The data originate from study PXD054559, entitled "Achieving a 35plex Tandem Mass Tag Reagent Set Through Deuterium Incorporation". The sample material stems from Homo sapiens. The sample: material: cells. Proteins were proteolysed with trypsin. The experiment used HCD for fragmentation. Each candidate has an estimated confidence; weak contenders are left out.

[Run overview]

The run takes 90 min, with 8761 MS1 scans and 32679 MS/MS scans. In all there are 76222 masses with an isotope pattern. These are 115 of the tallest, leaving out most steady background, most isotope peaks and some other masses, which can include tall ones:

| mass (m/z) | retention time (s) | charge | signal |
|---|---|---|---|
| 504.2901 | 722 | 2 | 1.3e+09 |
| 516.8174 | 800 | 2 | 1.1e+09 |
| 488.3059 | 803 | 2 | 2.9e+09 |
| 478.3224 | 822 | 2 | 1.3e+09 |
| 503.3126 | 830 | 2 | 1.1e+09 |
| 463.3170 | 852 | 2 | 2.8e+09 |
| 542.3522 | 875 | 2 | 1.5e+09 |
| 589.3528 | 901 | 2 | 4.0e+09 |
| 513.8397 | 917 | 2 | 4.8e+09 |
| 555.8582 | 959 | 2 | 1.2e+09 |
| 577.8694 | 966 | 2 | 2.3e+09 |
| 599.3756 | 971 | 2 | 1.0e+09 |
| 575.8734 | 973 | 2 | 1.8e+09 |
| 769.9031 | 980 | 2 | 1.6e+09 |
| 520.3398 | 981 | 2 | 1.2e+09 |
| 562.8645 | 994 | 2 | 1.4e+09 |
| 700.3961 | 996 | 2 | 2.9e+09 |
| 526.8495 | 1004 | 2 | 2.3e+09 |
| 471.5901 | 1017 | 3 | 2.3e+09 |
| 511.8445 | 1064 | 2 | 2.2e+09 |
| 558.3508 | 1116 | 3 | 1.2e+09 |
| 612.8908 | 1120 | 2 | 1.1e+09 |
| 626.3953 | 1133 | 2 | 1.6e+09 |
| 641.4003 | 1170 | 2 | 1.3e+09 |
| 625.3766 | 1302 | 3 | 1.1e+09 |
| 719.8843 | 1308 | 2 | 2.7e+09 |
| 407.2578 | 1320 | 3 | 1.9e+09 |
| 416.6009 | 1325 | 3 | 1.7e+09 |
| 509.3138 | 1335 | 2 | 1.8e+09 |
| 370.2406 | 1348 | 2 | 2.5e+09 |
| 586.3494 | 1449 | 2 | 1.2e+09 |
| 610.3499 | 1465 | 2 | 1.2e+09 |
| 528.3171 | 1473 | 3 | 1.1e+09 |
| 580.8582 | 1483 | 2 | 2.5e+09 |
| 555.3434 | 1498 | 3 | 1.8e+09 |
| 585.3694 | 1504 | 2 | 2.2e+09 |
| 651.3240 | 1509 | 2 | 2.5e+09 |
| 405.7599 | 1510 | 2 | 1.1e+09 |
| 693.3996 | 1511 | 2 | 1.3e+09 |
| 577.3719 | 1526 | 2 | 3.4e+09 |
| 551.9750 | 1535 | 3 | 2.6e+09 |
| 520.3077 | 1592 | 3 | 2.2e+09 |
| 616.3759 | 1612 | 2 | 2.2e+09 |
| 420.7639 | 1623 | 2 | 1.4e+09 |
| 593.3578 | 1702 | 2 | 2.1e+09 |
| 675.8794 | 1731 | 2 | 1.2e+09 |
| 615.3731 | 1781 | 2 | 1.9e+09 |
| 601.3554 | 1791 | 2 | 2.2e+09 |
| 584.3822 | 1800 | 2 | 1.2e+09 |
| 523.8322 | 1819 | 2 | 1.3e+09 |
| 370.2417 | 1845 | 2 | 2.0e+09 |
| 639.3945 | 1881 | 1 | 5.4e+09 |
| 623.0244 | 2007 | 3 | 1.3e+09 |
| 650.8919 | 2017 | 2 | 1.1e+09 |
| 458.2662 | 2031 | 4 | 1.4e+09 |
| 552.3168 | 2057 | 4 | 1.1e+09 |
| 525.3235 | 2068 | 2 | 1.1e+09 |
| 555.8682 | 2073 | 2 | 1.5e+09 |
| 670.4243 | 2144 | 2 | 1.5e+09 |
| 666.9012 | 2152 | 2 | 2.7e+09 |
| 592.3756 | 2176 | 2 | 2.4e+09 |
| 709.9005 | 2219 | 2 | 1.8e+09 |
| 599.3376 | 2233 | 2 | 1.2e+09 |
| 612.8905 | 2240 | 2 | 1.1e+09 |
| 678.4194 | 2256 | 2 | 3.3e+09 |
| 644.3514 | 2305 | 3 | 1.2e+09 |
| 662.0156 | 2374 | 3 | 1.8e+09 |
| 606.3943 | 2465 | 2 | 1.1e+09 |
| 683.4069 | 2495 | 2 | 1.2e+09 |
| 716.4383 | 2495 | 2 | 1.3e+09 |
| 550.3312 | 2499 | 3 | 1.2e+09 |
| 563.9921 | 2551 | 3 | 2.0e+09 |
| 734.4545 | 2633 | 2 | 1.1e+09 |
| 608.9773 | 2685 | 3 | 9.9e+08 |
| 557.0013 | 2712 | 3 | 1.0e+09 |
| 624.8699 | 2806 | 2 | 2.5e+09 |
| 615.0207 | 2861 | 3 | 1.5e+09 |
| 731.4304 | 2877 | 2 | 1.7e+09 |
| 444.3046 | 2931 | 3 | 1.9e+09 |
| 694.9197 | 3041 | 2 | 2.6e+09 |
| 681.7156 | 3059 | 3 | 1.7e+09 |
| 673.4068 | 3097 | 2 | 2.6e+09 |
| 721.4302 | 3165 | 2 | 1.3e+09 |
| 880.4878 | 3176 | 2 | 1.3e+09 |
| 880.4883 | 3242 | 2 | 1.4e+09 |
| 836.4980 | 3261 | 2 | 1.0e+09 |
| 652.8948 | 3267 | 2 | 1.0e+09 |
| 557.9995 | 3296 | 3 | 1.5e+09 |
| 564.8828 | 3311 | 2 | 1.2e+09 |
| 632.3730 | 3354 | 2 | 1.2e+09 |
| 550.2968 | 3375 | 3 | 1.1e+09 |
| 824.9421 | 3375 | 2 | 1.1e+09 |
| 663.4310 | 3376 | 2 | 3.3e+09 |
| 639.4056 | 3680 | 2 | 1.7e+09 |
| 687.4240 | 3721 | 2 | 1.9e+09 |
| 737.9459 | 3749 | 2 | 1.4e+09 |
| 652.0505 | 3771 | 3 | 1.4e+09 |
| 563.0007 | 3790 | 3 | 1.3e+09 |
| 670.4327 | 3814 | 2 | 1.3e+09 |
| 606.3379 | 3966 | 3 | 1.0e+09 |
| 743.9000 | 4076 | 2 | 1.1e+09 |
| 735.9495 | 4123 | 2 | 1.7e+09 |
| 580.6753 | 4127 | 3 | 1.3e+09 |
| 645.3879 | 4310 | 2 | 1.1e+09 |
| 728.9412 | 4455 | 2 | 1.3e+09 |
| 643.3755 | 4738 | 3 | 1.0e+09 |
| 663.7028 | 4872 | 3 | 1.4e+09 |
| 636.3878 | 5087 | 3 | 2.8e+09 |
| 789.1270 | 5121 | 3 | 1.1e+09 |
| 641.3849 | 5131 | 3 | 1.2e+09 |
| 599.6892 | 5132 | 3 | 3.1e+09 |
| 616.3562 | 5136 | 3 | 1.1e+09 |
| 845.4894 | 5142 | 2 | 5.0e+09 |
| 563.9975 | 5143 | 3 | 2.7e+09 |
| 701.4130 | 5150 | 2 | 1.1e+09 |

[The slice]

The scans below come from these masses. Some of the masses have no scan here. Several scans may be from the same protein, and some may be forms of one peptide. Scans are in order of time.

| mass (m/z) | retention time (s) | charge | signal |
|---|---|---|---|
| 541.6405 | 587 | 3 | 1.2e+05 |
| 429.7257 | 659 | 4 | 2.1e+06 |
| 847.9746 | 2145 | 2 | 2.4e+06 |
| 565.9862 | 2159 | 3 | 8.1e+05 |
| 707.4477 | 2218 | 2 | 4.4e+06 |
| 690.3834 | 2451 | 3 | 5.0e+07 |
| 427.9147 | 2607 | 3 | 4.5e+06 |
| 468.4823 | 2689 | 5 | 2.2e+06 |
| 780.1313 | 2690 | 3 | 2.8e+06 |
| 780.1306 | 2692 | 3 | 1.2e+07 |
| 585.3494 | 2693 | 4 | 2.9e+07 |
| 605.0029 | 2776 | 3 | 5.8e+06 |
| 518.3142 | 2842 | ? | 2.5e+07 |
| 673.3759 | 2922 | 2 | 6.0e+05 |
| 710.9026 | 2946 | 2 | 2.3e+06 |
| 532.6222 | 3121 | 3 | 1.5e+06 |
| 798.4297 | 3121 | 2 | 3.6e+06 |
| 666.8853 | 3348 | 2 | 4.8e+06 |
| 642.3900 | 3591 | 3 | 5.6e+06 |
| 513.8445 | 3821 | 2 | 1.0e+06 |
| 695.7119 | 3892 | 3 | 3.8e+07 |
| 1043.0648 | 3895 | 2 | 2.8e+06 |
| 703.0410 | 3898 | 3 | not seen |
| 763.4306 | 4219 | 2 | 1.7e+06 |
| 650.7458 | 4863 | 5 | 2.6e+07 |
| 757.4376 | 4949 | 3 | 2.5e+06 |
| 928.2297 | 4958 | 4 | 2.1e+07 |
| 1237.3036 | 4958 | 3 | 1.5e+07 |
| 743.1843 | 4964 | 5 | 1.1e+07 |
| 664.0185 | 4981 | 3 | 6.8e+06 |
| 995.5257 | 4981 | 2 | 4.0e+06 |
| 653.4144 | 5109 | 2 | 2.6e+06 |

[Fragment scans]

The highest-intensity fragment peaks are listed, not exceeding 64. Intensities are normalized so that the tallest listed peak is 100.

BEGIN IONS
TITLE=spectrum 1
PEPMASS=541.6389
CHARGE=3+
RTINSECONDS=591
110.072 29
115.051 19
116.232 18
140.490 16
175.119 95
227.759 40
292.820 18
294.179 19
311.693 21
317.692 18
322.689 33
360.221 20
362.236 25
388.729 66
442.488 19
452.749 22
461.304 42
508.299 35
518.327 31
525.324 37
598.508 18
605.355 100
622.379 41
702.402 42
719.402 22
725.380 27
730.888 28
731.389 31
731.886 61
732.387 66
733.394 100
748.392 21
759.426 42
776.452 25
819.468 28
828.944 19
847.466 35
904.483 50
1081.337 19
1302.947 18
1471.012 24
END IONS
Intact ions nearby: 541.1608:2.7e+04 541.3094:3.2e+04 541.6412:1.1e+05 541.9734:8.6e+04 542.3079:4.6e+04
Peak identities: 175.119 y1 +R | 525.324 y4 +PPR | 622.379 y5 +P | 311.693 y5++ | 360.221 y6++ +P | 776.452 y7 +G | 388.729 y7++ | 362.236 b1 +[TMTpro]-G | 461.304 b2 +V | 518.327 b3 +G | 605.355 b4 +S | 719.402 b6 +GG | 847.466 b7 +Q | 904.483 b8 +G | 508.299 y4-NH3 | 702.402 y6-NH3 | 759.426 y7-NH3 | 819.468 a7 | 115.051 int(GG)
Candidate sequences:
#1 [TMTpro]-GVGSGGQGPPPPRR (confidence 0.99)
Source protein: Protein PRRC2A (PRRC2A, P48634)

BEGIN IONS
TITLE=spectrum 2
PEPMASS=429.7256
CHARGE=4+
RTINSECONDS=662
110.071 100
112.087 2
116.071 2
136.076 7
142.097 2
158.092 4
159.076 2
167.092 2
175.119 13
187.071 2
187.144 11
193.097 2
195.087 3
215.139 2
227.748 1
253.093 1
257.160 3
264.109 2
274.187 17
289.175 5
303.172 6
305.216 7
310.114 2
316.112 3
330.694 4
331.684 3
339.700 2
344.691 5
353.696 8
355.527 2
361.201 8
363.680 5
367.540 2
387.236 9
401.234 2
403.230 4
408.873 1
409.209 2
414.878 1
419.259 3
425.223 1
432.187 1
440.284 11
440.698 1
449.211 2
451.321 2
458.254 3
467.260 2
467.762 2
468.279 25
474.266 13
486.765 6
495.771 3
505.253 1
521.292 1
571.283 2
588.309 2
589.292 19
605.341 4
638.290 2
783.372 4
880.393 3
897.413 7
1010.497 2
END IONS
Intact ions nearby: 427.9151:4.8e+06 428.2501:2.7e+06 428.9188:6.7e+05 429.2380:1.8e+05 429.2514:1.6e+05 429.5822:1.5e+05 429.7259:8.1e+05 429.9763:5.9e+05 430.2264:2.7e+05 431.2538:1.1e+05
Peak identities: 175.119 y1 +R | 274.187 y2 +V | 403.230 y3 +E | 474.266 y4 +A | 589.292 y5 +N[Deamidated] | 363.680 y6++ +H | 783.372 y7 +G | 897.413 y8 +N | 449.211 y8++ | 1010.497 y9 +I | 468.279 b1 +[TMTpro]-Y | 605.341 b2 +H | 303.172 b2++ | 353.696 b3++ +T | 467.260 b5++ +IN | 495.771 b6++ +G | 414.878 b8+++ +HN[Deamidated] | 158.092 y1-NH3 | 257.160 y2-NH3 | 571.283 y5-H2O | 880.393 y8-NH3 | 440.698 y8-NH3++ | 344.691 b3-H2O++ | 401.234 b4-H2O++ | 458.254 b5-H2O++ | 486.765 b6-H2O++ | 440.284 a1 | 425.223 precursor-H2O++++ | 159.076 int(N[Deamidated]A-CO) | 167.092 int(GH-CO) | 187.071 int(N[Deamidated]A) | 187.144 int(TI-CO) | 195.087 int(GH) | 215.139 int(TI) | 253.093 int(HN[Deamidated]) | 310.114 int(GHN[Deamidated]) | 316.112 int(N[Deamidated]AE) | 110.071 Imm-H | 112.087 Imm-R-NH3 | 136.076 Imm-Y | 305.216 tag ion | 467.762 b5++ iso1
Candidate sequences:
#1 [TMTpro]-YHTINGHN[Deamidated]AEVR (confidence 0.99)
Source protein: Heterogeneous nuclear ribonucleoproteins A2/B1 (HNRNPA2B1, P22626)

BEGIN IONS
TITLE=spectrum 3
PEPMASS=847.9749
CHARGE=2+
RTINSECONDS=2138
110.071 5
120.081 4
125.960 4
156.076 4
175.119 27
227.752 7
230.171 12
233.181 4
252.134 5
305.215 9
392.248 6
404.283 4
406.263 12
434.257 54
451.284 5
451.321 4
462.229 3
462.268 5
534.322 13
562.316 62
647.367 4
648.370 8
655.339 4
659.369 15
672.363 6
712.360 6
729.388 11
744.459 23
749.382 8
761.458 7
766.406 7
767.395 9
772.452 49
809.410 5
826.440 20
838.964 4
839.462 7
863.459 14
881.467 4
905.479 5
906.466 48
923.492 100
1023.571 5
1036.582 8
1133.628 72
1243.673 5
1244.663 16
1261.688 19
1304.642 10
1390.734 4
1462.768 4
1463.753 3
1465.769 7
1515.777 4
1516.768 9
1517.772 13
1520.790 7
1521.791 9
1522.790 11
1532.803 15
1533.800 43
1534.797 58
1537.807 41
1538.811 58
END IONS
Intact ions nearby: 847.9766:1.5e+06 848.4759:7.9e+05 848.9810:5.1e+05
Peak identities: 175.119 y1 +R | 462.229 y4 +GTE | 672.363 y6 +PI | 729.388 y7 +G | 826.440 y8 +P | 923.492 y9 +P | 1036.582 y10 +L | 1133.628 y11 +P | 1261.688 y12 +Q | 434.257 b1 +[TMTpro]-E | 562.316 b2 +Q | 659.369 b3 +P | 772.452 b4 +L | 1023.571 b7 +PPG | 655.339 y6-NH3 | 712.360 y7-NH3 | 809.410 y8-NH3 | 905.479 y9-H2O | 906.466 y9-NH3 | 1243.673 y12-H2O | 1244.663 y12-NH3 | 406.263 a1 | 534.322 a2 | 744.459 a4 | 838.964 precursor-H2O++ | 839.462 precursor-NH3++ | 252.134 int(PPG) | 462.268 int(PLPPG) | 305.215 tag ion
Candidate sequences:
#1 [TMTpro]-EQPLPPGPIGTER (confidence 0.99)
Source protein: Protein PRRC2A (PRRC2A, P48634)

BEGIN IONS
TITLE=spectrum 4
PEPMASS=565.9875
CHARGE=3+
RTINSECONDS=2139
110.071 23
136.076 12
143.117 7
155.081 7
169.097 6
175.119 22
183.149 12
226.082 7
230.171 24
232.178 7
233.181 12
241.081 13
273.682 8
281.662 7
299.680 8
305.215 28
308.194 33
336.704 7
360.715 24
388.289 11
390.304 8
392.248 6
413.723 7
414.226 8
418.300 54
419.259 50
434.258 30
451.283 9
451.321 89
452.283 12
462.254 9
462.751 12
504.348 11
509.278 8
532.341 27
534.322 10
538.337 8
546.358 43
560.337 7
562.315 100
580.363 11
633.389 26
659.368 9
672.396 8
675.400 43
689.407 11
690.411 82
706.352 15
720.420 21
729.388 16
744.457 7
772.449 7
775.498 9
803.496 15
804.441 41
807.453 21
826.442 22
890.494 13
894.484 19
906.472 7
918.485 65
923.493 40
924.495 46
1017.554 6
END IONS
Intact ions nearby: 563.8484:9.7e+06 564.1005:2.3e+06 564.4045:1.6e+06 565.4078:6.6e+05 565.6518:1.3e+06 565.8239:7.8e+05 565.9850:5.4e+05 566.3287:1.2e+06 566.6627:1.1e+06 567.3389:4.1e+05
Peak identities: 175.119 y1 +R | 729.388 y7 | 826.442 y8 +P | 413.723 y8++ | 923.493 y9 +P | 462.254 y9++ | 434.258 b1 +[TMTpro]-E | 562.315 b2 +Q | 659.368 b3 +P | 772.449 b4 +L | 906.472 y9-NH3 | 534.322 a2 | 744.457 a4 | 305.215 tag ion | 414.226 y8++ iso1 | 924.495 y9 iso1
Candidate sequences:
#1 [TMTpro]-EQPLPPGPIGTER isolated at M+1 (confidence 0.99)
Source protein: Protein PRRC2A (PRRC2A, P48634)

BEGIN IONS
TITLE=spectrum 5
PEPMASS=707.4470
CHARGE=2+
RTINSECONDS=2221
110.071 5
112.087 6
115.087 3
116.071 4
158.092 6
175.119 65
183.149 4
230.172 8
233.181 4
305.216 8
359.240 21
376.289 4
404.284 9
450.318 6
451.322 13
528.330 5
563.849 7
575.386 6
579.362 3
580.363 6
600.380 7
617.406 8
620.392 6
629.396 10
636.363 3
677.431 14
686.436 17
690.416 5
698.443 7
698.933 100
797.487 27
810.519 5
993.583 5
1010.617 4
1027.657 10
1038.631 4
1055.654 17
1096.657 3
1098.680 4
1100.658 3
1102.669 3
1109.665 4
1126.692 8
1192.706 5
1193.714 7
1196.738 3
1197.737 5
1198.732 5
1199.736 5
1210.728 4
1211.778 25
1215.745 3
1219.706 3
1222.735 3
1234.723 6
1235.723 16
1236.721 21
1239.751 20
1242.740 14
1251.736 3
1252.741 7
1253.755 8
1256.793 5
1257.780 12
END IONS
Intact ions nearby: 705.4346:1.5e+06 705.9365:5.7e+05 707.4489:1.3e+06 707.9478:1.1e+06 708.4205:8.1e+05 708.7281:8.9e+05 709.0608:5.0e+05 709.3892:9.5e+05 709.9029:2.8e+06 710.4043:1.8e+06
Peak identities: 175.119 y1 +R | 359.240 y3 +AL | 797.487 y7 | 1010.617 y9 +GR | 404.284 b1 +[TMTpro]-V | 617.406 b3 +GR | 1055.654 b7 | 528.330 b7++ | 1126.692 b8 +A | 563.849 b8++ | 620.392 b9++ +L | 158.092 y1-NH3 | 993.583 y9-NH3 | 600.380 b3-NH3 | 810.519 b5-NH3 | 1038.631 b7-NH3 | 1109.665 b8-NH3 | 376.289 a1 | 1027.657 a7 | 698.443 precursor-H2O++ | 698.933 precursor-NH3++ | 112.087 Imm-R-NH3 | 305.216 tag ion
Candidate sequences:
#1 [TMTpro]-VGRPIVEALR (confidence 0.98)
Source protein: Gem-associated protein 4 (GEMIN4, P57678)

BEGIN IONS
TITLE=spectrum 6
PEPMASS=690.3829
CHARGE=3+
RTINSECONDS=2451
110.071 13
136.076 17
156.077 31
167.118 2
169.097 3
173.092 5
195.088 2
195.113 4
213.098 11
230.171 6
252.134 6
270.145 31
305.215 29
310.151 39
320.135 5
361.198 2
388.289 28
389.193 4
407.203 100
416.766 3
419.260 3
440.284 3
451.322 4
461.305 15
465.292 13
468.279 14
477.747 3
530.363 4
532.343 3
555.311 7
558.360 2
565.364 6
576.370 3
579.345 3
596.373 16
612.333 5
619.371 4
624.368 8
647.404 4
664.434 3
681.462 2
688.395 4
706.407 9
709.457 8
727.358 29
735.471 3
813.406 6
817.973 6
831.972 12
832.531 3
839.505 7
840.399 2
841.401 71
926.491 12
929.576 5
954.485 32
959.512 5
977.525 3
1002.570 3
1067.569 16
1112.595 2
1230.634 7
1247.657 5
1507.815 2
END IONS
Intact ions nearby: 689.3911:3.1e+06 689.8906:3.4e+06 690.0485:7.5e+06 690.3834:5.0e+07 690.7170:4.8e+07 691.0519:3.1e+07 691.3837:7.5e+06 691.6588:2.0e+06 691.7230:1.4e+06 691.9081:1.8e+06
Peak identities: 451.322 y1 +K[TMTpro] | 565.364 y2 +N | 664.434 y3 +V | 735.471 y4 +A | 832.531 y5 +P | 416.766 y5++ | 929.576 y6 +P | 465.292 y6++ | 419.260 b1 +[TMTpro]-N | 532.343 b2 +L | 619.371 b3 +S | 706.407 b4 +S | 977.525 b7 +PSS | 647.404 y3-NH3 | 688.395 b4-H2O | 959.512 b7-H2O | 136.076 Imm-Y | 305.215 tag ion
Candidate sequences:
#1 [TMTpro]-NLSSPSSYPPAVNK[TMTpro] (confidence 0.90)
Source protein: Isoform 2 of NADH dehydrogenase [ubiquinone] flavoprotein 3, mitochondrial (NDUFV3, P56181-2)

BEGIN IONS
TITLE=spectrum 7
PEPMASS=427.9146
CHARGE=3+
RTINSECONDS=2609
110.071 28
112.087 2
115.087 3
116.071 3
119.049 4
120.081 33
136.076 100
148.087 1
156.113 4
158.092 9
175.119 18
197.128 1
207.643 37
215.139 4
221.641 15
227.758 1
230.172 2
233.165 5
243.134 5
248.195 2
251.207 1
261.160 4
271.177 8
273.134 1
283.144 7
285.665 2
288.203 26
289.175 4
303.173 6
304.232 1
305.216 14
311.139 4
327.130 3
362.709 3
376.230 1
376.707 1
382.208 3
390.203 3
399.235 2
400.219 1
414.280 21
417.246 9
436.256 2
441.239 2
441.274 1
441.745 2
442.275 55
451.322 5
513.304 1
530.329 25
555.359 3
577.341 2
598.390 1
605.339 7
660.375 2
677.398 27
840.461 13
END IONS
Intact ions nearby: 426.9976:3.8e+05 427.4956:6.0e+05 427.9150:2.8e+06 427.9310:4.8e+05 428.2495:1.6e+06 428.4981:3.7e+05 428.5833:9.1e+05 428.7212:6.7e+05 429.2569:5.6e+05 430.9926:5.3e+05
Peak identities: 175.119 y1 +R | 288.203 y2 +L | 417.246 y3 +E | 530.329 y4 +L | 677.398 y5 +F | 840.461 y6 +Y | 442.275 b1 +[TMTpro]-H | 221.641 b1++ | 605.339 b2 +Y | 303.173 b2++ | 376.707 b3++ +F | 158.092 y1-NH3 | 271.177 y2-NH3 | 399.235 y3-H2O | 400.219 y3-NH3 | 513.304 y4-NH3 | 660.375 y5-NH3 | 414.280 a1 | 577.341 a2 | 215.139 int(LE-CO) | 233.165 int(FL-CO) | 243.134 int(LE) | 261.160 int(FL) | 283.144 int(YF-CO) | 311.139 int(YF) | 390.203 int(FLE) | 110.071 Imm-H | 112.087 Imm-R-NH3 | 120.081 Imm-F | 136.076 Imm-Y | 305.216 tag ion
Candidate sequences:
#1 [TMTpro]-HYFLELR (confidence 0.99)
Source protein: GPI-N-acetylgalactosamine transferase PGAP4 (PGAP4, Q9BRR3)

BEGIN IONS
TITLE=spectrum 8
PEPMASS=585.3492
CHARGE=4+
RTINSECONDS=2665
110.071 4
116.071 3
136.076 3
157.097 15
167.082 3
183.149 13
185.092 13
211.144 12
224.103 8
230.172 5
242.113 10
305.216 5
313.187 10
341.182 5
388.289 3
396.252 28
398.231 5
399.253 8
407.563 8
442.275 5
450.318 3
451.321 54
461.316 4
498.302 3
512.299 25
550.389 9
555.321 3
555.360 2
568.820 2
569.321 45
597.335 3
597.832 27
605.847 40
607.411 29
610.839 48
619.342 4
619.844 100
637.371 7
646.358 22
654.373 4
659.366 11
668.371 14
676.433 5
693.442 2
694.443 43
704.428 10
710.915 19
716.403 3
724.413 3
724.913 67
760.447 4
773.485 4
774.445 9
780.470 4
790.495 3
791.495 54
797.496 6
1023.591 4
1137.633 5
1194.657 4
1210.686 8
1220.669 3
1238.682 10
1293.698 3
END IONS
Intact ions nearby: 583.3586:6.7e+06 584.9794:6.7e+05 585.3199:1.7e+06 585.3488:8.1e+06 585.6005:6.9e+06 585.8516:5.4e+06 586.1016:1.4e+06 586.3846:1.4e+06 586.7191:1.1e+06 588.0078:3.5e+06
Peak identities: 451.321 y1 +K[TMTpro] | 550.389 y2 +V | 607.411 y3 +G | 694.443 y4 +S | 791.495 y5 +P | 396.252 y5++ | 461.316 b1 +[TMTpro]-R | 797.496 b5 | 399.253 b5++ | 1023.591 b7 +PE | 512.299 b7++ | 1137.633 b8 +N | 569.321 b8++ | 1238.682 b9 +T | 619.844 b9++ | 668.371 b10++ +P | 724.913 b11++ +L | 774.445 b12++ +V | 676.433 y4-H2O | 773.485 y5-H2O | 780.470 b5-NH3 | 1220.669 b9-H2O | 610.839 b9-H2O++ | 659.366 b10-H2O++ | 716.403 b11-NH3++ | 1210.686 a9 | 157.097 int(GV) | 167.082 int(PS-H2O) | 183.149 int(PL-CO) | 185.092 int(PS) | 211.144 int(PL) | 224.103 int(PSG-H2O) | 242.113 int(PSG) | 341.182 int(VPSG) | 305.216 tag ion
Candidate sequences:
#1 [TMTpro]-RPPAAPENTPLVPSGVK[TMTpro] (confidence 0.99)
Source protein: Protein PRRC2A (PRRC2A, P48634)

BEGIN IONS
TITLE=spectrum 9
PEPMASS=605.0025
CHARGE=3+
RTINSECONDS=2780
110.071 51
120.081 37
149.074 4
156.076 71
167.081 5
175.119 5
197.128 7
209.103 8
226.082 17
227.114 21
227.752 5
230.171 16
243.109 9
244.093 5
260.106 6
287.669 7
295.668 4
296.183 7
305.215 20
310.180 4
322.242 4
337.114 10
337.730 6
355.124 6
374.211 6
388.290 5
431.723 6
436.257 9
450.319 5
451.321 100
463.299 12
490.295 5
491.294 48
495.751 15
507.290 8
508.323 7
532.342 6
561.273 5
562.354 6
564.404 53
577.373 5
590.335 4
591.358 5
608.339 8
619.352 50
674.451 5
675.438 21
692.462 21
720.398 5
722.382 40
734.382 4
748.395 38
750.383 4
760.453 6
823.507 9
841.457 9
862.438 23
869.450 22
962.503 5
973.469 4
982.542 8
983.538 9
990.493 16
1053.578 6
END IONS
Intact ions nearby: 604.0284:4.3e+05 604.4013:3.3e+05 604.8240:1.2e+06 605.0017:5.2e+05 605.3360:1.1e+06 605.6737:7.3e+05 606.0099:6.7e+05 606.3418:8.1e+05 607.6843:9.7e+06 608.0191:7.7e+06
Peak identities: 451.321 y1 +K[TMTpro] | 564.404 y2 +I | 692.462 y3 +Q | 823.507 y4 +M | 491.294 b1 +[TMTpro]-W | 619.352 b2 +Q | 748.395 b3 +E | 862.438 b4 +N | 990.493 b5 +Q | 674.451 y3-H2O | 675.438 y3-NH3 | 973.469 b5-NH3 | 463.299 a1 | 591.358 a2 | 720.398 a3 | 962.503 a5 | 226.082 int(EN-H2O) | 243.109 int(NQ) | 244.093 int(EN) | 260.106 int(QM) | 305.215 tag ion
Candidate sequences:
#1 [TMTpro]-WQENQMQIK[TMTpro] (confidence 0.99)
Source protein: E3 ubiquitin-protein ligase DZIP3 (DZIP3, Q86Y13)

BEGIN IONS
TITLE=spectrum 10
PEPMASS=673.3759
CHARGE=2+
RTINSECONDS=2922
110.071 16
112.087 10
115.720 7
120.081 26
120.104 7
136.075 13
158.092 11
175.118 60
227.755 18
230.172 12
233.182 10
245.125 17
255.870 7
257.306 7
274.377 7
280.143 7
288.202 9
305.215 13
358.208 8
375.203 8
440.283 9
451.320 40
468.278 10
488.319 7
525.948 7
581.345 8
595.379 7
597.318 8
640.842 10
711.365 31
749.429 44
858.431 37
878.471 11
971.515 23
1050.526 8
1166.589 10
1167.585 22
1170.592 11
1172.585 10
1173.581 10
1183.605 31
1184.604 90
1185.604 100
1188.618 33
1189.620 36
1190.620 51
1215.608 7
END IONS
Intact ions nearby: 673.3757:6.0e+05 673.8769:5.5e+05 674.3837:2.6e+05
Peak identities: 175.118 y1 +R | 488.319 y4 +LIS | 749.429 y7 +GGF | 878.471 y8 +Q[Deamidated] | 468.278 b1 +[TMTpro]-Y | 597.318 b2 +Q[Deamidated] | 711.365 b4 +GG | 858.431 b5 +F | 971.515 b6 +L | 158.092 y1-NH3 | 245.125 y2-NH3 | 358.208 y3-NH3 | 440.283 a1 | 375.203 int(GGFL) | 112.087 Imm-R-NH3 | 120.081 Imm-F | 136.075 Imm-Y | 305.215 tag ion
Candidate sequences:
#1 [TMTpro]-YQ[Deamidated]GGFLISR (confidence 0.99)
Source protein: Puromycin-sensitive aminopeptidase (NPEPPS, P55786)

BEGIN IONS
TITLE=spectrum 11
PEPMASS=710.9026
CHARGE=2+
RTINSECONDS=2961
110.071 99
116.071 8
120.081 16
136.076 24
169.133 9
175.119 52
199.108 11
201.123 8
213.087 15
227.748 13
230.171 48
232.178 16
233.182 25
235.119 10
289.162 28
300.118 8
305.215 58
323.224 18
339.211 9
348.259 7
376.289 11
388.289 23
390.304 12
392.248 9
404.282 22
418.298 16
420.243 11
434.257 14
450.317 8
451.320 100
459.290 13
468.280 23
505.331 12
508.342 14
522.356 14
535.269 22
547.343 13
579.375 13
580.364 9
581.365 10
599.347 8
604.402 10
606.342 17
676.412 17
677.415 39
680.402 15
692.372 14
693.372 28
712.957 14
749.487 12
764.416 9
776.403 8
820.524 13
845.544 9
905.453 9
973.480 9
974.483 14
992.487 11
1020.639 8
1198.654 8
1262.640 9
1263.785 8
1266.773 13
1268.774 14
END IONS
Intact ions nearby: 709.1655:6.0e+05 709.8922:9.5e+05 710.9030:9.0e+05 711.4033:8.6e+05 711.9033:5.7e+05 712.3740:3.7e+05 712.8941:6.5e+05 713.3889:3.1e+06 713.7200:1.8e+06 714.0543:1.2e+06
Peak identities: none
Candidate sequences: unknown

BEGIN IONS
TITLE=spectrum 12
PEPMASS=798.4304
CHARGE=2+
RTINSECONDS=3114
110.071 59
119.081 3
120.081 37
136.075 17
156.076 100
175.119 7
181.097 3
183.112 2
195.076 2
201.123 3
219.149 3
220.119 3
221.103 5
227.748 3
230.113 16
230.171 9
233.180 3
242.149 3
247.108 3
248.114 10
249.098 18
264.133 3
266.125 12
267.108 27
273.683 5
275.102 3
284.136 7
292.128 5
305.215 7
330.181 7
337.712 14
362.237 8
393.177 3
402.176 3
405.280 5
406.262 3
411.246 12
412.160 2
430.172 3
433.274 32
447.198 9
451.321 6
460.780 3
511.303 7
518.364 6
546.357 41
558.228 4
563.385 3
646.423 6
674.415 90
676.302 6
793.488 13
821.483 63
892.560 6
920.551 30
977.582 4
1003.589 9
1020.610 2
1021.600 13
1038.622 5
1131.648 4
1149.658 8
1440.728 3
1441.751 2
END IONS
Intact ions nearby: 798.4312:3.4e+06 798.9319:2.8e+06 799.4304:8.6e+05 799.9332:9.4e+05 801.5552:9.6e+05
Peak identities: 156.076 y1 +H | 284.136 y2 +Q | 447.198 y3 +Y | 676.302 y5 +TQ | 362.237 b1 +[TMTpro]-G | 433.274 b2 +A | 546.357 b3 +I | 674.415 b4 +Q | 821.483 b5 +F | 920.551 b6 +V | 1021.600 b7 +T | 1149.658 b8 +Q | 266.125 y2-H2O | 267.108 y2-NH3 | 430.172 y3-NH3 | 558.228 y4-NH3 | 1003.589 b7-H2O | 1131.648 b8-H2O | 405.280 a2 | 518.364 a3 | 646.423 a4 | 793.488 a5 | 892.560 a6 | 183.112 int(VT-H2O) | 201.123 int(VT) | 230.113 int(TQ) | 242.149 int(IQ) | 264.133 int(QY-CO) | 292.128 int(QY) | 393.177 int(TQY) | 110.071 Imm-H | 120.081 Imm-F | 136.075 Imm-Y | 305.215 tag ion
Candidate sequences:
#1 [TMTpro]-GAIQFVTQYQH (confidence 0.99)
Source protein: Protein transport protein Sec23A (SEC23A, Q15436)

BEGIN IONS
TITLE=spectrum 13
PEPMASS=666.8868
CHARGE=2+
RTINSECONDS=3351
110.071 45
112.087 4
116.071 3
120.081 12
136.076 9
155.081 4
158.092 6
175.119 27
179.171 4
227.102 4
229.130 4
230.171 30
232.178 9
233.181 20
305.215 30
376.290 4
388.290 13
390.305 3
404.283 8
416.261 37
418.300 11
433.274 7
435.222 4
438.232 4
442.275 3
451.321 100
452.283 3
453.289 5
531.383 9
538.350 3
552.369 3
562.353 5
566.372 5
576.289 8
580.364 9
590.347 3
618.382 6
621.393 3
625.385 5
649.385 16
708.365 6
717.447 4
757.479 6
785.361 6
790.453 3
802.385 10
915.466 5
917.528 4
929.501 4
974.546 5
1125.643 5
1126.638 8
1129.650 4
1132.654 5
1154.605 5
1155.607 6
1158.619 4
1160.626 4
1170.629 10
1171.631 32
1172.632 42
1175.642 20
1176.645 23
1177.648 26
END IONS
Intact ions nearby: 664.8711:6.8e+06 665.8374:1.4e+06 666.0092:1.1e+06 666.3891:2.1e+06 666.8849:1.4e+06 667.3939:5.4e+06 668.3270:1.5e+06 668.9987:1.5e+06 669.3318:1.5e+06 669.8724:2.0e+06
Peak identities: 175.119 y1 +R | 576.289 y4 +LC[Carbamidomethyl]Q | 802.385 y6 +PE | 915.466 y7 +L | 418.300 b1 +[TMTpro]-L | 531.383 b2 +L | 757.479 b4 +PE | 158.092 y1-NH3 | 785.361 y6-NH3 | 390.305 a1 | 112.087 Imm-R-NH3 | 305.215 tag ion
Candidate sequences:
#1 [TMTpro]-LLPELC[Carbamidomethyl]QR (confidence 0.90)
Source protein: BLOC-2 complex member HPS3 (HPS3, Q969F9)

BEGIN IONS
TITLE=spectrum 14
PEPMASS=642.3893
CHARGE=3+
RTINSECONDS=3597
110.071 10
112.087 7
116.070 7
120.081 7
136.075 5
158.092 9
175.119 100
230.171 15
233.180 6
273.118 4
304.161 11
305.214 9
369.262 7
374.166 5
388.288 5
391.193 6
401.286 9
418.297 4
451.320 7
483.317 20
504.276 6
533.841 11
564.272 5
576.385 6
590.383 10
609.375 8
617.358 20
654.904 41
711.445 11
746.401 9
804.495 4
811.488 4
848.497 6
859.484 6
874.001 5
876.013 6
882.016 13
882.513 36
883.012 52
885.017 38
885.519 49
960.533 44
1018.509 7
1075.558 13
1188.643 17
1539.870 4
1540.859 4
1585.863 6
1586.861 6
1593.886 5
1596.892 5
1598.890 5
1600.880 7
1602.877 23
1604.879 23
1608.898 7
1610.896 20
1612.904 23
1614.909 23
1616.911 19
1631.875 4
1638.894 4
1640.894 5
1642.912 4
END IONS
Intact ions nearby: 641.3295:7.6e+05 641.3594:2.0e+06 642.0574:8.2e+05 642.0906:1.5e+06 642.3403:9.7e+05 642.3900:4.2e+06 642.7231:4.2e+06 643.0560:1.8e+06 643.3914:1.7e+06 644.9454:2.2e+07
Peak identities: 175.119 y1 +R | 391.193 y3 +TD | 504.276 y4 +I | 617.358 y5 +I | 746.401 y6 +E | 859.484 y7 +I | 960.533 y8 +T | 1075.558 y9 +D | 1188.643 y10 +I | 369.262 b1++ +[TMTpro]-K[TMTpro] | 483.317 b3++ +ID | 533.841 b4++ +T | 590.383 b5++ +I | 654.904 b6++ +E | 711.445 b7++ +I | 158.092 y1-NH3 | 273.118 y2-NH3 | 374.166 y3-NH3 | 112.087 Imm-R-NH3 | 305.214 tag ion
Candidate sequences:
#1 [TMTpro]-K[TMTpro]IDTIEIITDR (confidence 0.99)
Source protein: Heterogeneous nuclear ribonucleoproteins A2/B1 (HNRNPA2B1, P22626)

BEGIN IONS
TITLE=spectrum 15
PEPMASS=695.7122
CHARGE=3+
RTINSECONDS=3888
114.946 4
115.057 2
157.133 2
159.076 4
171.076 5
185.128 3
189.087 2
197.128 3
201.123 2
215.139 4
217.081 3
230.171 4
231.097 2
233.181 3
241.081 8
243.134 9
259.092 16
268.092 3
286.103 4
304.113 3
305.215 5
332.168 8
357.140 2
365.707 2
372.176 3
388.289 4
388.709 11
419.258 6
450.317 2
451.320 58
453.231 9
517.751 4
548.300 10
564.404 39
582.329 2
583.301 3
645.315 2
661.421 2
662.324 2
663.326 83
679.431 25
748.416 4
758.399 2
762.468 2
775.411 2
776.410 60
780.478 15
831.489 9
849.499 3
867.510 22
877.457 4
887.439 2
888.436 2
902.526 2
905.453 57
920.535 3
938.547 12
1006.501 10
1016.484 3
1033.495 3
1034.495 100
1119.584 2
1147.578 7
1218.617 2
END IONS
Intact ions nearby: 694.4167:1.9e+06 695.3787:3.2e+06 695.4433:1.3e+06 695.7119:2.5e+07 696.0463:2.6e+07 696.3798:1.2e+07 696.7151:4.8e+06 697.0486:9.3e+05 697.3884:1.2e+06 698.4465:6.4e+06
Peak identities: 451.320 y1 +K[TMTpro] | 564.404 y2 +L | 679.431 y3 +D | 780.478 y4 +T | 867.510 y5 +S | 938.547 y6 +A | 419.258 b1 +[TMTpro]-N | 548.300 b2 +E | 663.326 b3 +D | 776.410 b4 +L | 905.453 b5 +E | 1034.495 b6 +E | 1147.578 b7 +I | 1218.617 b8 +A | 661.421 y3-H2O | 762.468 y4-H2O | 849.499 y5-H2O | 920.535 y6-H2O | 582.329 y8-NH3++ | 645.315 b3-H2O | 758.399 b4-H2O | 887.439 b5-H2O | 1016.484 b6-H2O | 748.416 a4 | 877.457 a5 | 1006.501 a6 | 1119.584 a7 | 157.133 int(IA-CO) | 159.076 int(AS) | 171.076 int(ST-H2O) | 185.128 int(IA) | 189.087 int(ST) | 215.139 int(LE-CO) | 217.081 int(TD) | 231.097 int(EE-CO) | 241.081 int(EE-H2O) | 243.134 int(LE) | 259.092 int(EE) | 286.103 int(STD-H2O) | 304.113 int(STD) | 372.176 int(LEE) | 305.215 tag ion | 888.436 b5-H2O iso1
Candidate sequences:
#1 [TMTpro]-NEDLEEIASTDLK[TMTpro] (confidence 0.99)
Source protein: Immunoglobulin-binding protein 1 (IGBP1, P78318)

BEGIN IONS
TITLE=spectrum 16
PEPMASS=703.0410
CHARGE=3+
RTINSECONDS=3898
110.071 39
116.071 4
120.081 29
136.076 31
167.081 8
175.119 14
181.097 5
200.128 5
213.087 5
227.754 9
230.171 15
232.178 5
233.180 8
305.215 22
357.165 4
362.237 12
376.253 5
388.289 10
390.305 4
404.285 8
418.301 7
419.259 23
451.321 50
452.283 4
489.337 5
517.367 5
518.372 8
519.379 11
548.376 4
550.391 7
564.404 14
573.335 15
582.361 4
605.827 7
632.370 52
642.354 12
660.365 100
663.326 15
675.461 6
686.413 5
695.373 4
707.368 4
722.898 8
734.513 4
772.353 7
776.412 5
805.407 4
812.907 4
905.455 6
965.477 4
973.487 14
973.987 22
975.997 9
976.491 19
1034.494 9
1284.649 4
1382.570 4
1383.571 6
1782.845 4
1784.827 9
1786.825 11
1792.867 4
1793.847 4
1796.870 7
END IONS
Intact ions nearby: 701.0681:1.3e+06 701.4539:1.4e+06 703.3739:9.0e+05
Against scan 15, the neutral mass is about 21.99 Da heavier. The peaks in common include scan 15's b1, b3, b4, b5, b6, y1 and y2.
Peak identities: 451.321 y1 +K[TMTpro] | 564.404 y2 +L | 722.898 y10++ | 419.259 b1 +[TMTpro]-N | 663.326 b3 +ED | 776.412 b4 +L | 905.455 b5 +E | 1034.494 b6 +E | 305.215 tag ion
Candidate sequences:
#1 [TMTpro]-NEDLEEIASTDLK[TMTpro], carrying a sodium ion in place of a proton (+21.982 Da) at an undetermined site (confidence 0.90)
Source protein: Immunoglobulin-binding protein 1 (IGBP1, P78318)

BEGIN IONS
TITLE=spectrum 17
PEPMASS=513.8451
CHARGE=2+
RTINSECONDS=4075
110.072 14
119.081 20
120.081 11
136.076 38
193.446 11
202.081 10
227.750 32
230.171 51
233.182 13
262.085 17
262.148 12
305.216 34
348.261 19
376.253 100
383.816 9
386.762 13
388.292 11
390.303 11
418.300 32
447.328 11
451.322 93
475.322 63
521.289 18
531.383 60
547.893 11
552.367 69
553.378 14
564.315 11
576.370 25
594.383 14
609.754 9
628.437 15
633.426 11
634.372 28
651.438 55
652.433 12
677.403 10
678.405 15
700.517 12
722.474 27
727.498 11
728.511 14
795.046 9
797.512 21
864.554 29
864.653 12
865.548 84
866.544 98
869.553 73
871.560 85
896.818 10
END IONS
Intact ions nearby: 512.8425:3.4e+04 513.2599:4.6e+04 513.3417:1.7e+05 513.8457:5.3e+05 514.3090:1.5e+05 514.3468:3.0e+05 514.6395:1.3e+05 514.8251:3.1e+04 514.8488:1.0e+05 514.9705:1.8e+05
Peak identities: none
Candidate sequences: no peptide assigned

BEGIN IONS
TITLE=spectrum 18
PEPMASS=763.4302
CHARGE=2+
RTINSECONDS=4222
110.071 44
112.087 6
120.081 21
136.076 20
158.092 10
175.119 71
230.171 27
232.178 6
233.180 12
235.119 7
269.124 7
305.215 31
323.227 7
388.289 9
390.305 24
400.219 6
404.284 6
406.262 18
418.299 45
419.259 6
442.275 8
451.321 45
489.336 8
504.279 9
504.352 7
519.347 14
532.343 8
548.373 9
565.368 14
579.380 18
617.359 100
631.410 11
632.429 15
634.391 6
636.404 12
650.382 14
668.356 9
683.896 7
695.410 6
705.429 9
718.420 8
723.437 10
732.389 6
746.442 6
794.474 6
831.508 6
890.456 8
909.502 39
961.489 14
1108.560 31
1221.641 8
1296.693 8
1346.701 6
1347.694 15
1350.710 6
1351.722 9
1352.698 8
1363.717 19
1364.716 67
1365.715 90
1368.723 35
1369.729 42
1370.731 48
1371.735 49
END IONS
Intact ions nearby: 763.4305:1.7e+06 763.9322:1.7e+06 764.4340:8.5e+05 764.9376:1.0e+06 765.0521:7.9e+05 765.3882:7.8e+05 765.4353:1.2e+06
Peak identities: 175.119 y1 +R | 504.279 y4 +SLE | 617.359 y5 +I | 732.389 y6 +D | 890.456 y8 +SA | 961.489 y9 +A | 1108.560 y10 +F | 418.299 b1 +[TMTpro]-L | 565.368 b2 +F | 636.404 b3 +A | 723.437 b4 +S | 794.474 b5 +A | 909.502 b6 +D | 158.092 y1-NH3 | 400.219 y3-NH3 | 705.429 b4-H2O | 390.305 a1 | 112.087 Imm-R-NH3 | 120.081 Imm-F | 305.215 tag ion
Candidate sequences:
#1 [TMTpro]-LFASADISLER (confidence 0.99)
Source protein: Gasdermin-E (GSDME, O60443)

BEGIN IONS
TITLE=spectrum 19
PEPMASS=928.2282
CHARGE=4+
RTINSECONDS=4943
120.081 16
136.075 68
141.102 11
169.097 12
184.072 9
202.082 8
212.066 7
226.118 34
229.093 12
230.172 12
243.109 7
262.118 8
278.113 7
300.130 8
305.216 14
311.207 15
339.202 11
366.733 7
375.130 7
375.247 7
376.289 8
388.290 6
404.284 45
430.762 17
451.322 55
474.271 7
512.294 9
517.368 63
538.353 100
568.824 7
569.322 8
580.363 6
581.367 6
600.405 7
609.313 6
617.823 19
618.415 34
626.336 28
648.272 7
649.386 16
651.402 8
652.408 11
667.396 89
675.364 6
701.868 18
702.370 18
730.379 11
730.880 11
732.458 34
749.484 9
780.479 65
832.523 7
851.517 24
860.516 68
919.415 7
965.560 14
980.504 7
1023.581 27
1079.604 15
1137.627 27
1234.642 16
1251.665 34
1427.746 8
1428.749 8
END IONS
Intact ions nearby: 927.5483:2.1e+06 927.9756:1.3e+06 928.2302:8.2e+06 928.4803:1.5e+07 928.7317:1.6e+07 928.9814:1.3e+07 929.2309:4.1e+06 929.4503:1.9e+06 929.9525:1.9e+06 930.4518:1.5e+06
Peak identities: 451.322 y1 +K[TMTpro] | 538.353 y2 +S | 667.396 y3 +E | 780.479 y4 +L | 851.517 y5 +A | 965.560 y6 +N | 1079.604 y7 +N | 1427.746 y10 +SNF | 404.284 b1 +[TMTpro]-V | 517.368 b2 +I | 618.415 b3 +T | 732.458 b4 +N | 860.516 b5 +Q | 1023.581 b6 +Y | 1137.627 b7 +N | 1251.665 b8 +N | 649.386 y3-H2O | 600.405 b3-H2O | 1234.642 b8-NH3 | 376.289 a1 | 832.523 a5 | 141.102 int(PA-CO) | 169.097 int(PA) | 184.072 int(SN-H2O) | 202.082 int(SN) | 226.118 int(PAG) | 229.093 int(NN) | 243.109 int(NQ) | 262.118 int(NF) | 278.113 int(YN) | 300.130 int(NNA) | 339.202 int(PAGL) | 120.081 Imm-F | 136.075 Imm-Y | 305.216 tag ion | 1428.749 y10 iso1
Candidate sequences:
#1 [TMTpro]-VITNQYNNPAGLYSSENISNFNNALESK[TMTpro] (confidence 0.99)
Source protein: PDZ and LIM domain protein 1 (PDLIM1, O00151)

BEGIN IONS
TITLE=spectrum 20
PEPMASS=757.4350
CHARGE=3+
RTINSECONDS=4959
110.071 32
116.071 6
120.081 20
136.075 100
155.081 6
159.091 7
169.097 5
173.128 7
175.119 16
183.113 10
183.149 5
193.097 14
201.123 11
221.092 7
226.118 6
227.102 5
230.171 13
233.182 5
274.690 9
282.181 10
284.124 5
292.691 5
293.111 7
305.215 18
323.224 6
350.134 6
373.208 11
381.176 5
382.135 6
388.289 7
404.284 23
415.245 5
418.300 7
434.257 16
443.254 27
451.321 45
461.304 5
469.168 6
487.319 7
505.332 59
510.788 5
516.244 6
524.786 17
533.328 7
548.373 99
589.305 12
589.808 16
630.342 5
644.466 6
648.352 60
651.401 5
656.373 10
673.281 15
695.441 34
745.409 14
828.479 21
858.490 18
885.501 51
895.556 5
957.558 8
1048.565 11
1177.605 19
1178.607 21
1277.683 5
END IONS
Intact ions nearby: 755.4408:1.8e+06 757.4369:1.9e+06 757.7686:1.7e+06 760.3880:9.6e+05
Peak identities: 451.321 y1 +K[TMTpro] | 548.373 y2 +P | 274.690 y2++ | 695.441 y3 +F | 895.556 y5 +TV | 404.284 b1 +[TMTpro]-V | 505.332 b2 +T | 828.479 b5 +PPE | 885.501 b6 +G | 1048.565 b7 +Y | 1177.605 b8 +E | 487.319 b2-H2O | 173.128 int(VT-CO) | 183.113 int(VT-H2O) | 193.097 int(GY-CO) | 201.123 int(VT) | 221.092 int(GY) | 227.102 int(PE) | 284.124 int(PEG) | 293.111 int(YE) | 350.134 int(EGY) | 381.176 int(PPEG) | 673.281 int(PPEGYE) | 120.081 Imm-F | 136.075 Imm-Y | 305.215 tag ion | 1178.607 b8 iso1
Candidate sequences:
#1 [TMTpro]-VTPPEGYEVVTVFPK[TMTpro] (confidence 0.99)
Source protein: PDZ and LIM domain protein 1 (PDLIM1, O00151)

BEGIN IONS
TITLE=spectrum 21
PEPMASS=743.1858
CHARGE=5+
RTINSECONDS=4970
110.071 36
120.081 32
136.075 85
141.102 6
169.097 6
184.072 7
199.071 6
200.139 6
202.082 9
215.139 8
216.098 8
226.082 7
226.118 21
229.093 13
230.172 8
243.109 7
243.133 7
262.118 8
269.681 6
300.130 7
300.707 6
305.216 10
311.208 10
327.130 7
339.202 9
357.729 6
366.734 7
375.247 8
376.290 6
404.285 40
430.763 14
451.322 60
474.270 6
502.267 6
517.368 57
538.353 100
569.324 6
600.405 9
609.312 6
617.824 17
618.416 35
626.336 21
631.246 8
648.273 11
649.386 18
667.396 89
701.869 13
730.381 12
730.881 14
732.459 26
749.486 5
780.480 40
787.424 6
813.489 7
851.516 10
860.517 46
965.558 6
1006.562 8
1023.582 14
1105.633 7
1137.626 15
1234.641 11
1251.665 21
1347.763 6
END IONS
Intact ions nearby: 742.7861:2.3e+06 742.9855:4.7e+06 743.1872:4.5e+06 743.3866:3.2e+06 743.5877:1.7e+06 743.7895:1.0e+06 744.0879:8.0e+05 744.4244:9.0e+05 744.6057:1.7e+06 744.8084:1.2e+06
Peak identities: 451.322 y1 +K[TMTpro] | 538.353 y2 +S | 269.681 y2++ | 667.396 y3 +E | 780.480 y4 +L | 851.516 y5 +A | 965.558 y6 +N | 404.285 b1 +[TMTpro]-V | 517.368 b2 +I | 618.416 b3 +T | 732.459 b4 +N | 860.517 b5 +Q | 1023.582 b6 +Y | 1137.626 b7 +N | 1251.665 b8 +N | 649.386 y3-H2O | 600.405 b3-H2O | 1006.562 b6-NH3 | 1234.641 b8-NH3 | 376.290 a1 | 141.102 int(PA-CO) | 169.097 int(PA) | 184.072 int(SN-H2O) | 202.082 int(SN) | 215.139 int(IT) | 216.098 int(TN) | 226.118 int(PAG) | 229.093 int(NN) | 243.109 int(NQ) | 243.133 int(LE) | 262.118 int(NF) | 300.130 int(NNA) | 339.202 int(PAGL) | 502.267 int(PAGLY) | 120.081 Imm-F | 136.075 Imm-Y | 305.216 tag ion
Candidate sequences:
#1 [TMTpro]-VITNQYNNPAGLYSSENISNFNNALESK[TMTpro] isolated at M+2 (confidence 0.80)
#2 [TMTpro]-VITNQYNNPAGLYSSENISN[Deamidated]FNNALESK[TMTpro] isolated at M+1 (confidence 0.05)
#3 [TMTpro]-VITNQYNNPAGLYSSEN[Deamidated]ISNFNNALESK[TMTpro] isolated at M+1 (confidence 0.05)
#4 [TMTpro]-VITNQYNNPAGLYSSENISNFN[Deamidated]NALESK[TMTpro] isolated at M+1 (confidence 0.05)
The extra dalton could be deamidation or an isotope peak.
Source protein: PDZ and LIM domain protein 1 (PDLIM1, O00151)

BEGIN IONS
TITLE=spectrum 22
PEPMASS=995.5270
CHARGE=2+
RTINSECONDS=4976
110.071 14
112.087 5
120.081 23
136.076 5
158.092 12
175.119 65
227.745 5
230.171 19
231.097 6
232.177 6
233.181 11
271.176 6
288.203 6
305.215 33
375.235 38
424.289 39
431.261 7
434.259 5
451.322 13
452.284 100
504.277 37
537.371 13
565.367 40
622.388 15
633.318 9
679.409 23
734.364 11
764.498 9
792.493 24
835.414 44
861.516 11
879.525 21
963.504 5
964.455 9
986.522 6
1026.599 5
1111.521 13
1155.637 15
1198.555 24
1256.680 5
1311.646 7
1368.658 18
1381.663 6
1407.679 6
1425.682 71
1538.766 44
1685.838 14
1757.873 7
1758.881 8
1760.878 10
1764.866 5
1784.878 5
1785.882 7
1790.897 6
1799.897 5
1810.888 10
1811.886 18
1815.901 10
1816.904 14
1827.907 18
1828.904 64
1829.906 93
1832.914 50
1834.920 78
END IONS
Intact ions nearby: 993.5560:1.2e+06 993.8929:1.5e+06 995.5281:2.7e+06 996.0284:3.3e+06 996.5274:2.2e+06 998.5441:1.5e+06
Peak identities: 175.119 y1 +R | 288.203 y2 +L | 375.235 y3 +S | 504.277 y4 +E | 633.318 y5 +E | 734.364 y6 +T | 835.414 y7 +T | 964.455 y8 +E | 1111.521 y9 +F | 1198.555 y10 +S | 1311.646 y11 +L | 1368.658 y12 +G | 1425.682 y13 +G | 1538.766 y14 +I | 452.284 b1 +[TMTpro]-F | 565.367 b2 +I | 622.388 b3 +G | 679.409 b4 +G | 792.493 b5 +L | 879.525 b6 +S | 1026.599 b7 +F | 1155.637 b8 +E | 1256.680 b9 +T | 158.092 y1-NH3 | 271.176 y2-NH3 | 1407.679 y13-H2O | 861.516 b6-H2O | 424.289 a1 | 537.371 a2 | 764.498 a5 | 986.522 precursor-H2O++ | 231.097 int(ET) | 112.087 Imm-R-NH3 | 120.081 Imm-F | 305.215 tag ion
Candidate sequences:
#1 [TMTpro]-FIGGLSFETTEESLR (confidence 0.99)
Source protein: Heterogeneous nuclear ribonucleoproteins A2/B1 (HNRNPA2B1, P22626)

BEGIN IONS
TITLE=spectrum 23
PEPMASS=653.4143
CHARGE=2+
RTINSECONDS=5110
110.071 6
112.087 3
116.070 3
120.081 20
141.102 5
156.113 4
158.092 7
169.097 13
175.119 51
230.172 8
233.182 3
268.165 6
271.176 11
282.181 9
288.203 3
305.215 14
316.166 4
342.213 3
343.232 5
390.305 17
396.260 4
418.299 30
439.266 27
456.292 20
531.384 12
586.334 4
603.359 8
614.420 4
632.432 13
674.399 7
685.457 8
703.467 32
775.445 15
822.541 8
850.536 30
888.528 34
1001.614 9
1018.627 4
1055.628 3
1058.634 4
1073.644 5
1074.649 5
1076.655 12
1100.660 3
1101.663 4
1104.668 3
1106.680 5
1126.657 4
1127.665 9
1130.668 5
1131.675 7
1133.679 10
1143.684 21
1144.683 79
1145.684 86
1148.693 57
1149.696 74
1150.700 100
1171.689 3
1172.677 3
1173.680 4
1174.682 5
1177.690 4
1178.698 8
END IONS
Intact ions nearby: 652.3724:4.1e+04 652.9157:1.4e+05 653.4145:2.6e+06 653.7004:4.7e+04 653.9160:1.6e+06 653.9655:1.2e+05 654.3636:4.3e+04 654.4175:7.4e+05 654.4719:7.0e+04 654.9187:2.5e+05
Peak identities: 175.119 y1 +R | 288.203 y2 +L | 456.292 y4 +PA | 603.359 y5 +F | 674.399 y6 +A | 775.445 y7 +T | 888.528 y8 +L | 418.299 b1 +[TMTpro]-I | 531.384 b2 +L | 632.432 b3 +T | 703.467 b4 +A | 850.536 b5 +F | 1018.627 b7 +PA | 158.092 y1-NH3 | 271.176 y2-NH3 | 342.213 y3-NH3 | 439.266 y4-NH3 | 586.334 y5-NH3 | 614.420 b3-H2O | 685.457 b4-H2O | 390.305 a1 | 822.541 a5 | 282.181 int(PAL) | 316.166 int(AFP) | 112.087 Imm-R-NH3 | 120.081 Imm-F | 305.215 tag ion
Candidate sequences:
#1 [TMTpro]-ILTAFPALR (confidence 0.99)
Source protein: Gem-associated protein 4 (GEMIN4, P57678)

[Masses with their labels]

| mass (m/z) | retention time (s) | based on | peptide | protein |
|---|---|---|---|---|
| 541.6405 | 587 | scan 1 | [TMTpro]-GVGSGGQGPPPPRR | PRRC2A |
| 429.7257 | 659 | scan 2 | [TMTpro]-YHTINGHN[Deamidated]AEVR | HNRNPA2B1 |
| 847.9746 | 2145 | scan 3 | [TMTpro]-EQPLPPGPIGTER | PRRC2A |
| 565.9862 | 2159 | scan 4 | [TMTpro]-EQPLPPGPIGTER isolated at M+1 | PRRC2A |
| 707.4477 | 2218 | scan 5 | [TMTpro]-VGRPIVEALR | GEMIN4 |
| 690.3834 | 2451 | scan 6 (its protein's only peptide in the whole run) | [TMTpro]-NLSSPSSYPPAVNK[TMTpro] | NDUFV3 (rests on one peptide) |
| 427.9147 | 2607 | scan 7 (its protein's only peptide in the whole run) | [TMTpro]-HYFLELR | PGAP4 (rests on one peptide) |
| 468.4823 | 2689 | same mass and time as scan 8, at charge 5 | [TMTpro]-RPPAAPENTPLVPSGVK[TMTpro] | PRRC2A |
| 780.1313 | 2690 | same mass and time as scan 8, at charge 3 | [TMTpro]-RPPAAPENTPLVPSGVK[TMTpro] | PRRC2A |
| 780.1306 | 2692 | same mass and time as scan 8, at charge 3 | [TMTpro]-RPPAAPENTPLVPSGVK[TMTpro] | PRRC2A |
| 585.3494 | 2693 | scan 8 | [TMTpro]-RPPAAPENTPLVPSGVK[TMTpro] | PRRC2A |
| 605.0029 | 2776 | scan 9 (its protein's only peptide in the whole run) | [TMTpro]-WQENQMQIK[TMTpro] | DZIP3 (rests on one peptide) |
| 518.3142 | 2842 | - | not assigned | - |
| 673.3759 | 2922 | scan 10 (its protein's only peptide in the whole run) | [TMTpro]-YQ[Deamidated]GGFLISR | NPEPPS (rests on one peptide) |
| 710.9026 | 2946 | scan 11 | not assigned | - |
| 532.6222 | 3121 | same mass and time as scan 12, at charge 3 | [TMTpro]-GAIQFVTQYQH | SEC23A |
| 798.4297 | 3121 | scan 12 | [TMTpro]-GAIQFVTQYQH | SEC23A |
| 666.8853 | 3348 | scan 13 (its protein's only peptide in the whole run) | [TMTpro]-LLPELC[Carbamidomethyl]QR | HPS3 (rests on one peptide) |
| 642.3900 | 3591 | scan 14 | [TMTpro]-K[TMTpro]IDTIEIITDR | HNRNPA2B1 |
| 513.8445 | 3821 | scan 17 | not assigned | - |
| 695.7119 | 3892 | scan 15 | [TMTpro]-NEDLEEIASTDLK[TMTpro] | IGBP1 |
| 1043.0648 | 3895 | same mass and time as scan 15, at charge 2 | [TMTpro]-NEDLEEIASTDLK[TMTpro] | IGBP1 |
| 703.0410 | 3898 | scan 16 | [TMTpro]-NEDLEEIASTDLK[TMTpro] plus a sodium ion in place of a proton (+21.982 Da), site not determined | IGBP1 |
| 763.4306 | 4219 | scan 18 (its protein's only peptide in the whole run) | [TMTpro]-LFASADISLER | GSDME (rests on one peptide) |
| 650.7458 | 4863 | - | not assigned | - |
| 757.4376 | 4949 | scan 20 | [TMTpro]-VTPPEGYEVVTVFPK[TMTpro] | PDLIM1 |
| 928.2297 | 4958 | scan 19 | [TMTpro]-VITNQYNNPAGLYSSENISNFNNALESK[TMTpro] | PDLIM1 |
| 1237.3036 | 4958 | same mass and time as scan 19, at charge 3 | [TMTpro]-VITNQYNNPAGLYSSENISNFNNALESK[TMTpro] | PDLIM1 |
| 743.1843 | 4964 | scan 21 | [TMTpro]-VITNQYNNPAGLYSSENISNFNNALESK[TMTpro] isolated at M+2 (uncertain) | PDLIM1 |
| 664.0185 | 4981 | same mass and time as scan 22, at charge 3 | [TMTpro]-FIGGLSFETTEESLR | HNRNPA2B1 |
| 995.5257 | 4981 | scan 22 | [TMTpro]-FIGGLSFETTEESLR | HNRNPA2B1 |
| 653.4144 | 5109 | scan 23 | [TMTpro]-ILTAFPALR | GEMIN4 |

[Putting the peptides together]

- Scans 1, 3, 4 and 8: 3 peptides of Protein PRRC2A (PRRC2A, P48634). These scans cover residues 124-140, 905-918 and 1725-1737 of its 2157 residues.
- Scans 2, 14 and 22: 3 peptides of Heterogeneous nuclear ribonucleoproteins A2/B1 (HNRNPA2B1, P22626). These scans cover residues 24-38, 137-147 and 174-185 of its 353 residues.
- Scans 5 and 23: 2 peptides of Gem-associated protein 4 (GEMIN4, P57678). These scans cover residues 42-51 and 581-589 of its 1058 residues.
- Scans 19, 20 and 21: 2 peptides of PDZ and LIM domain protein 1 (PDLIM1, O00151). These scans cover residues 139-166 and 315-329 of its 329 residues.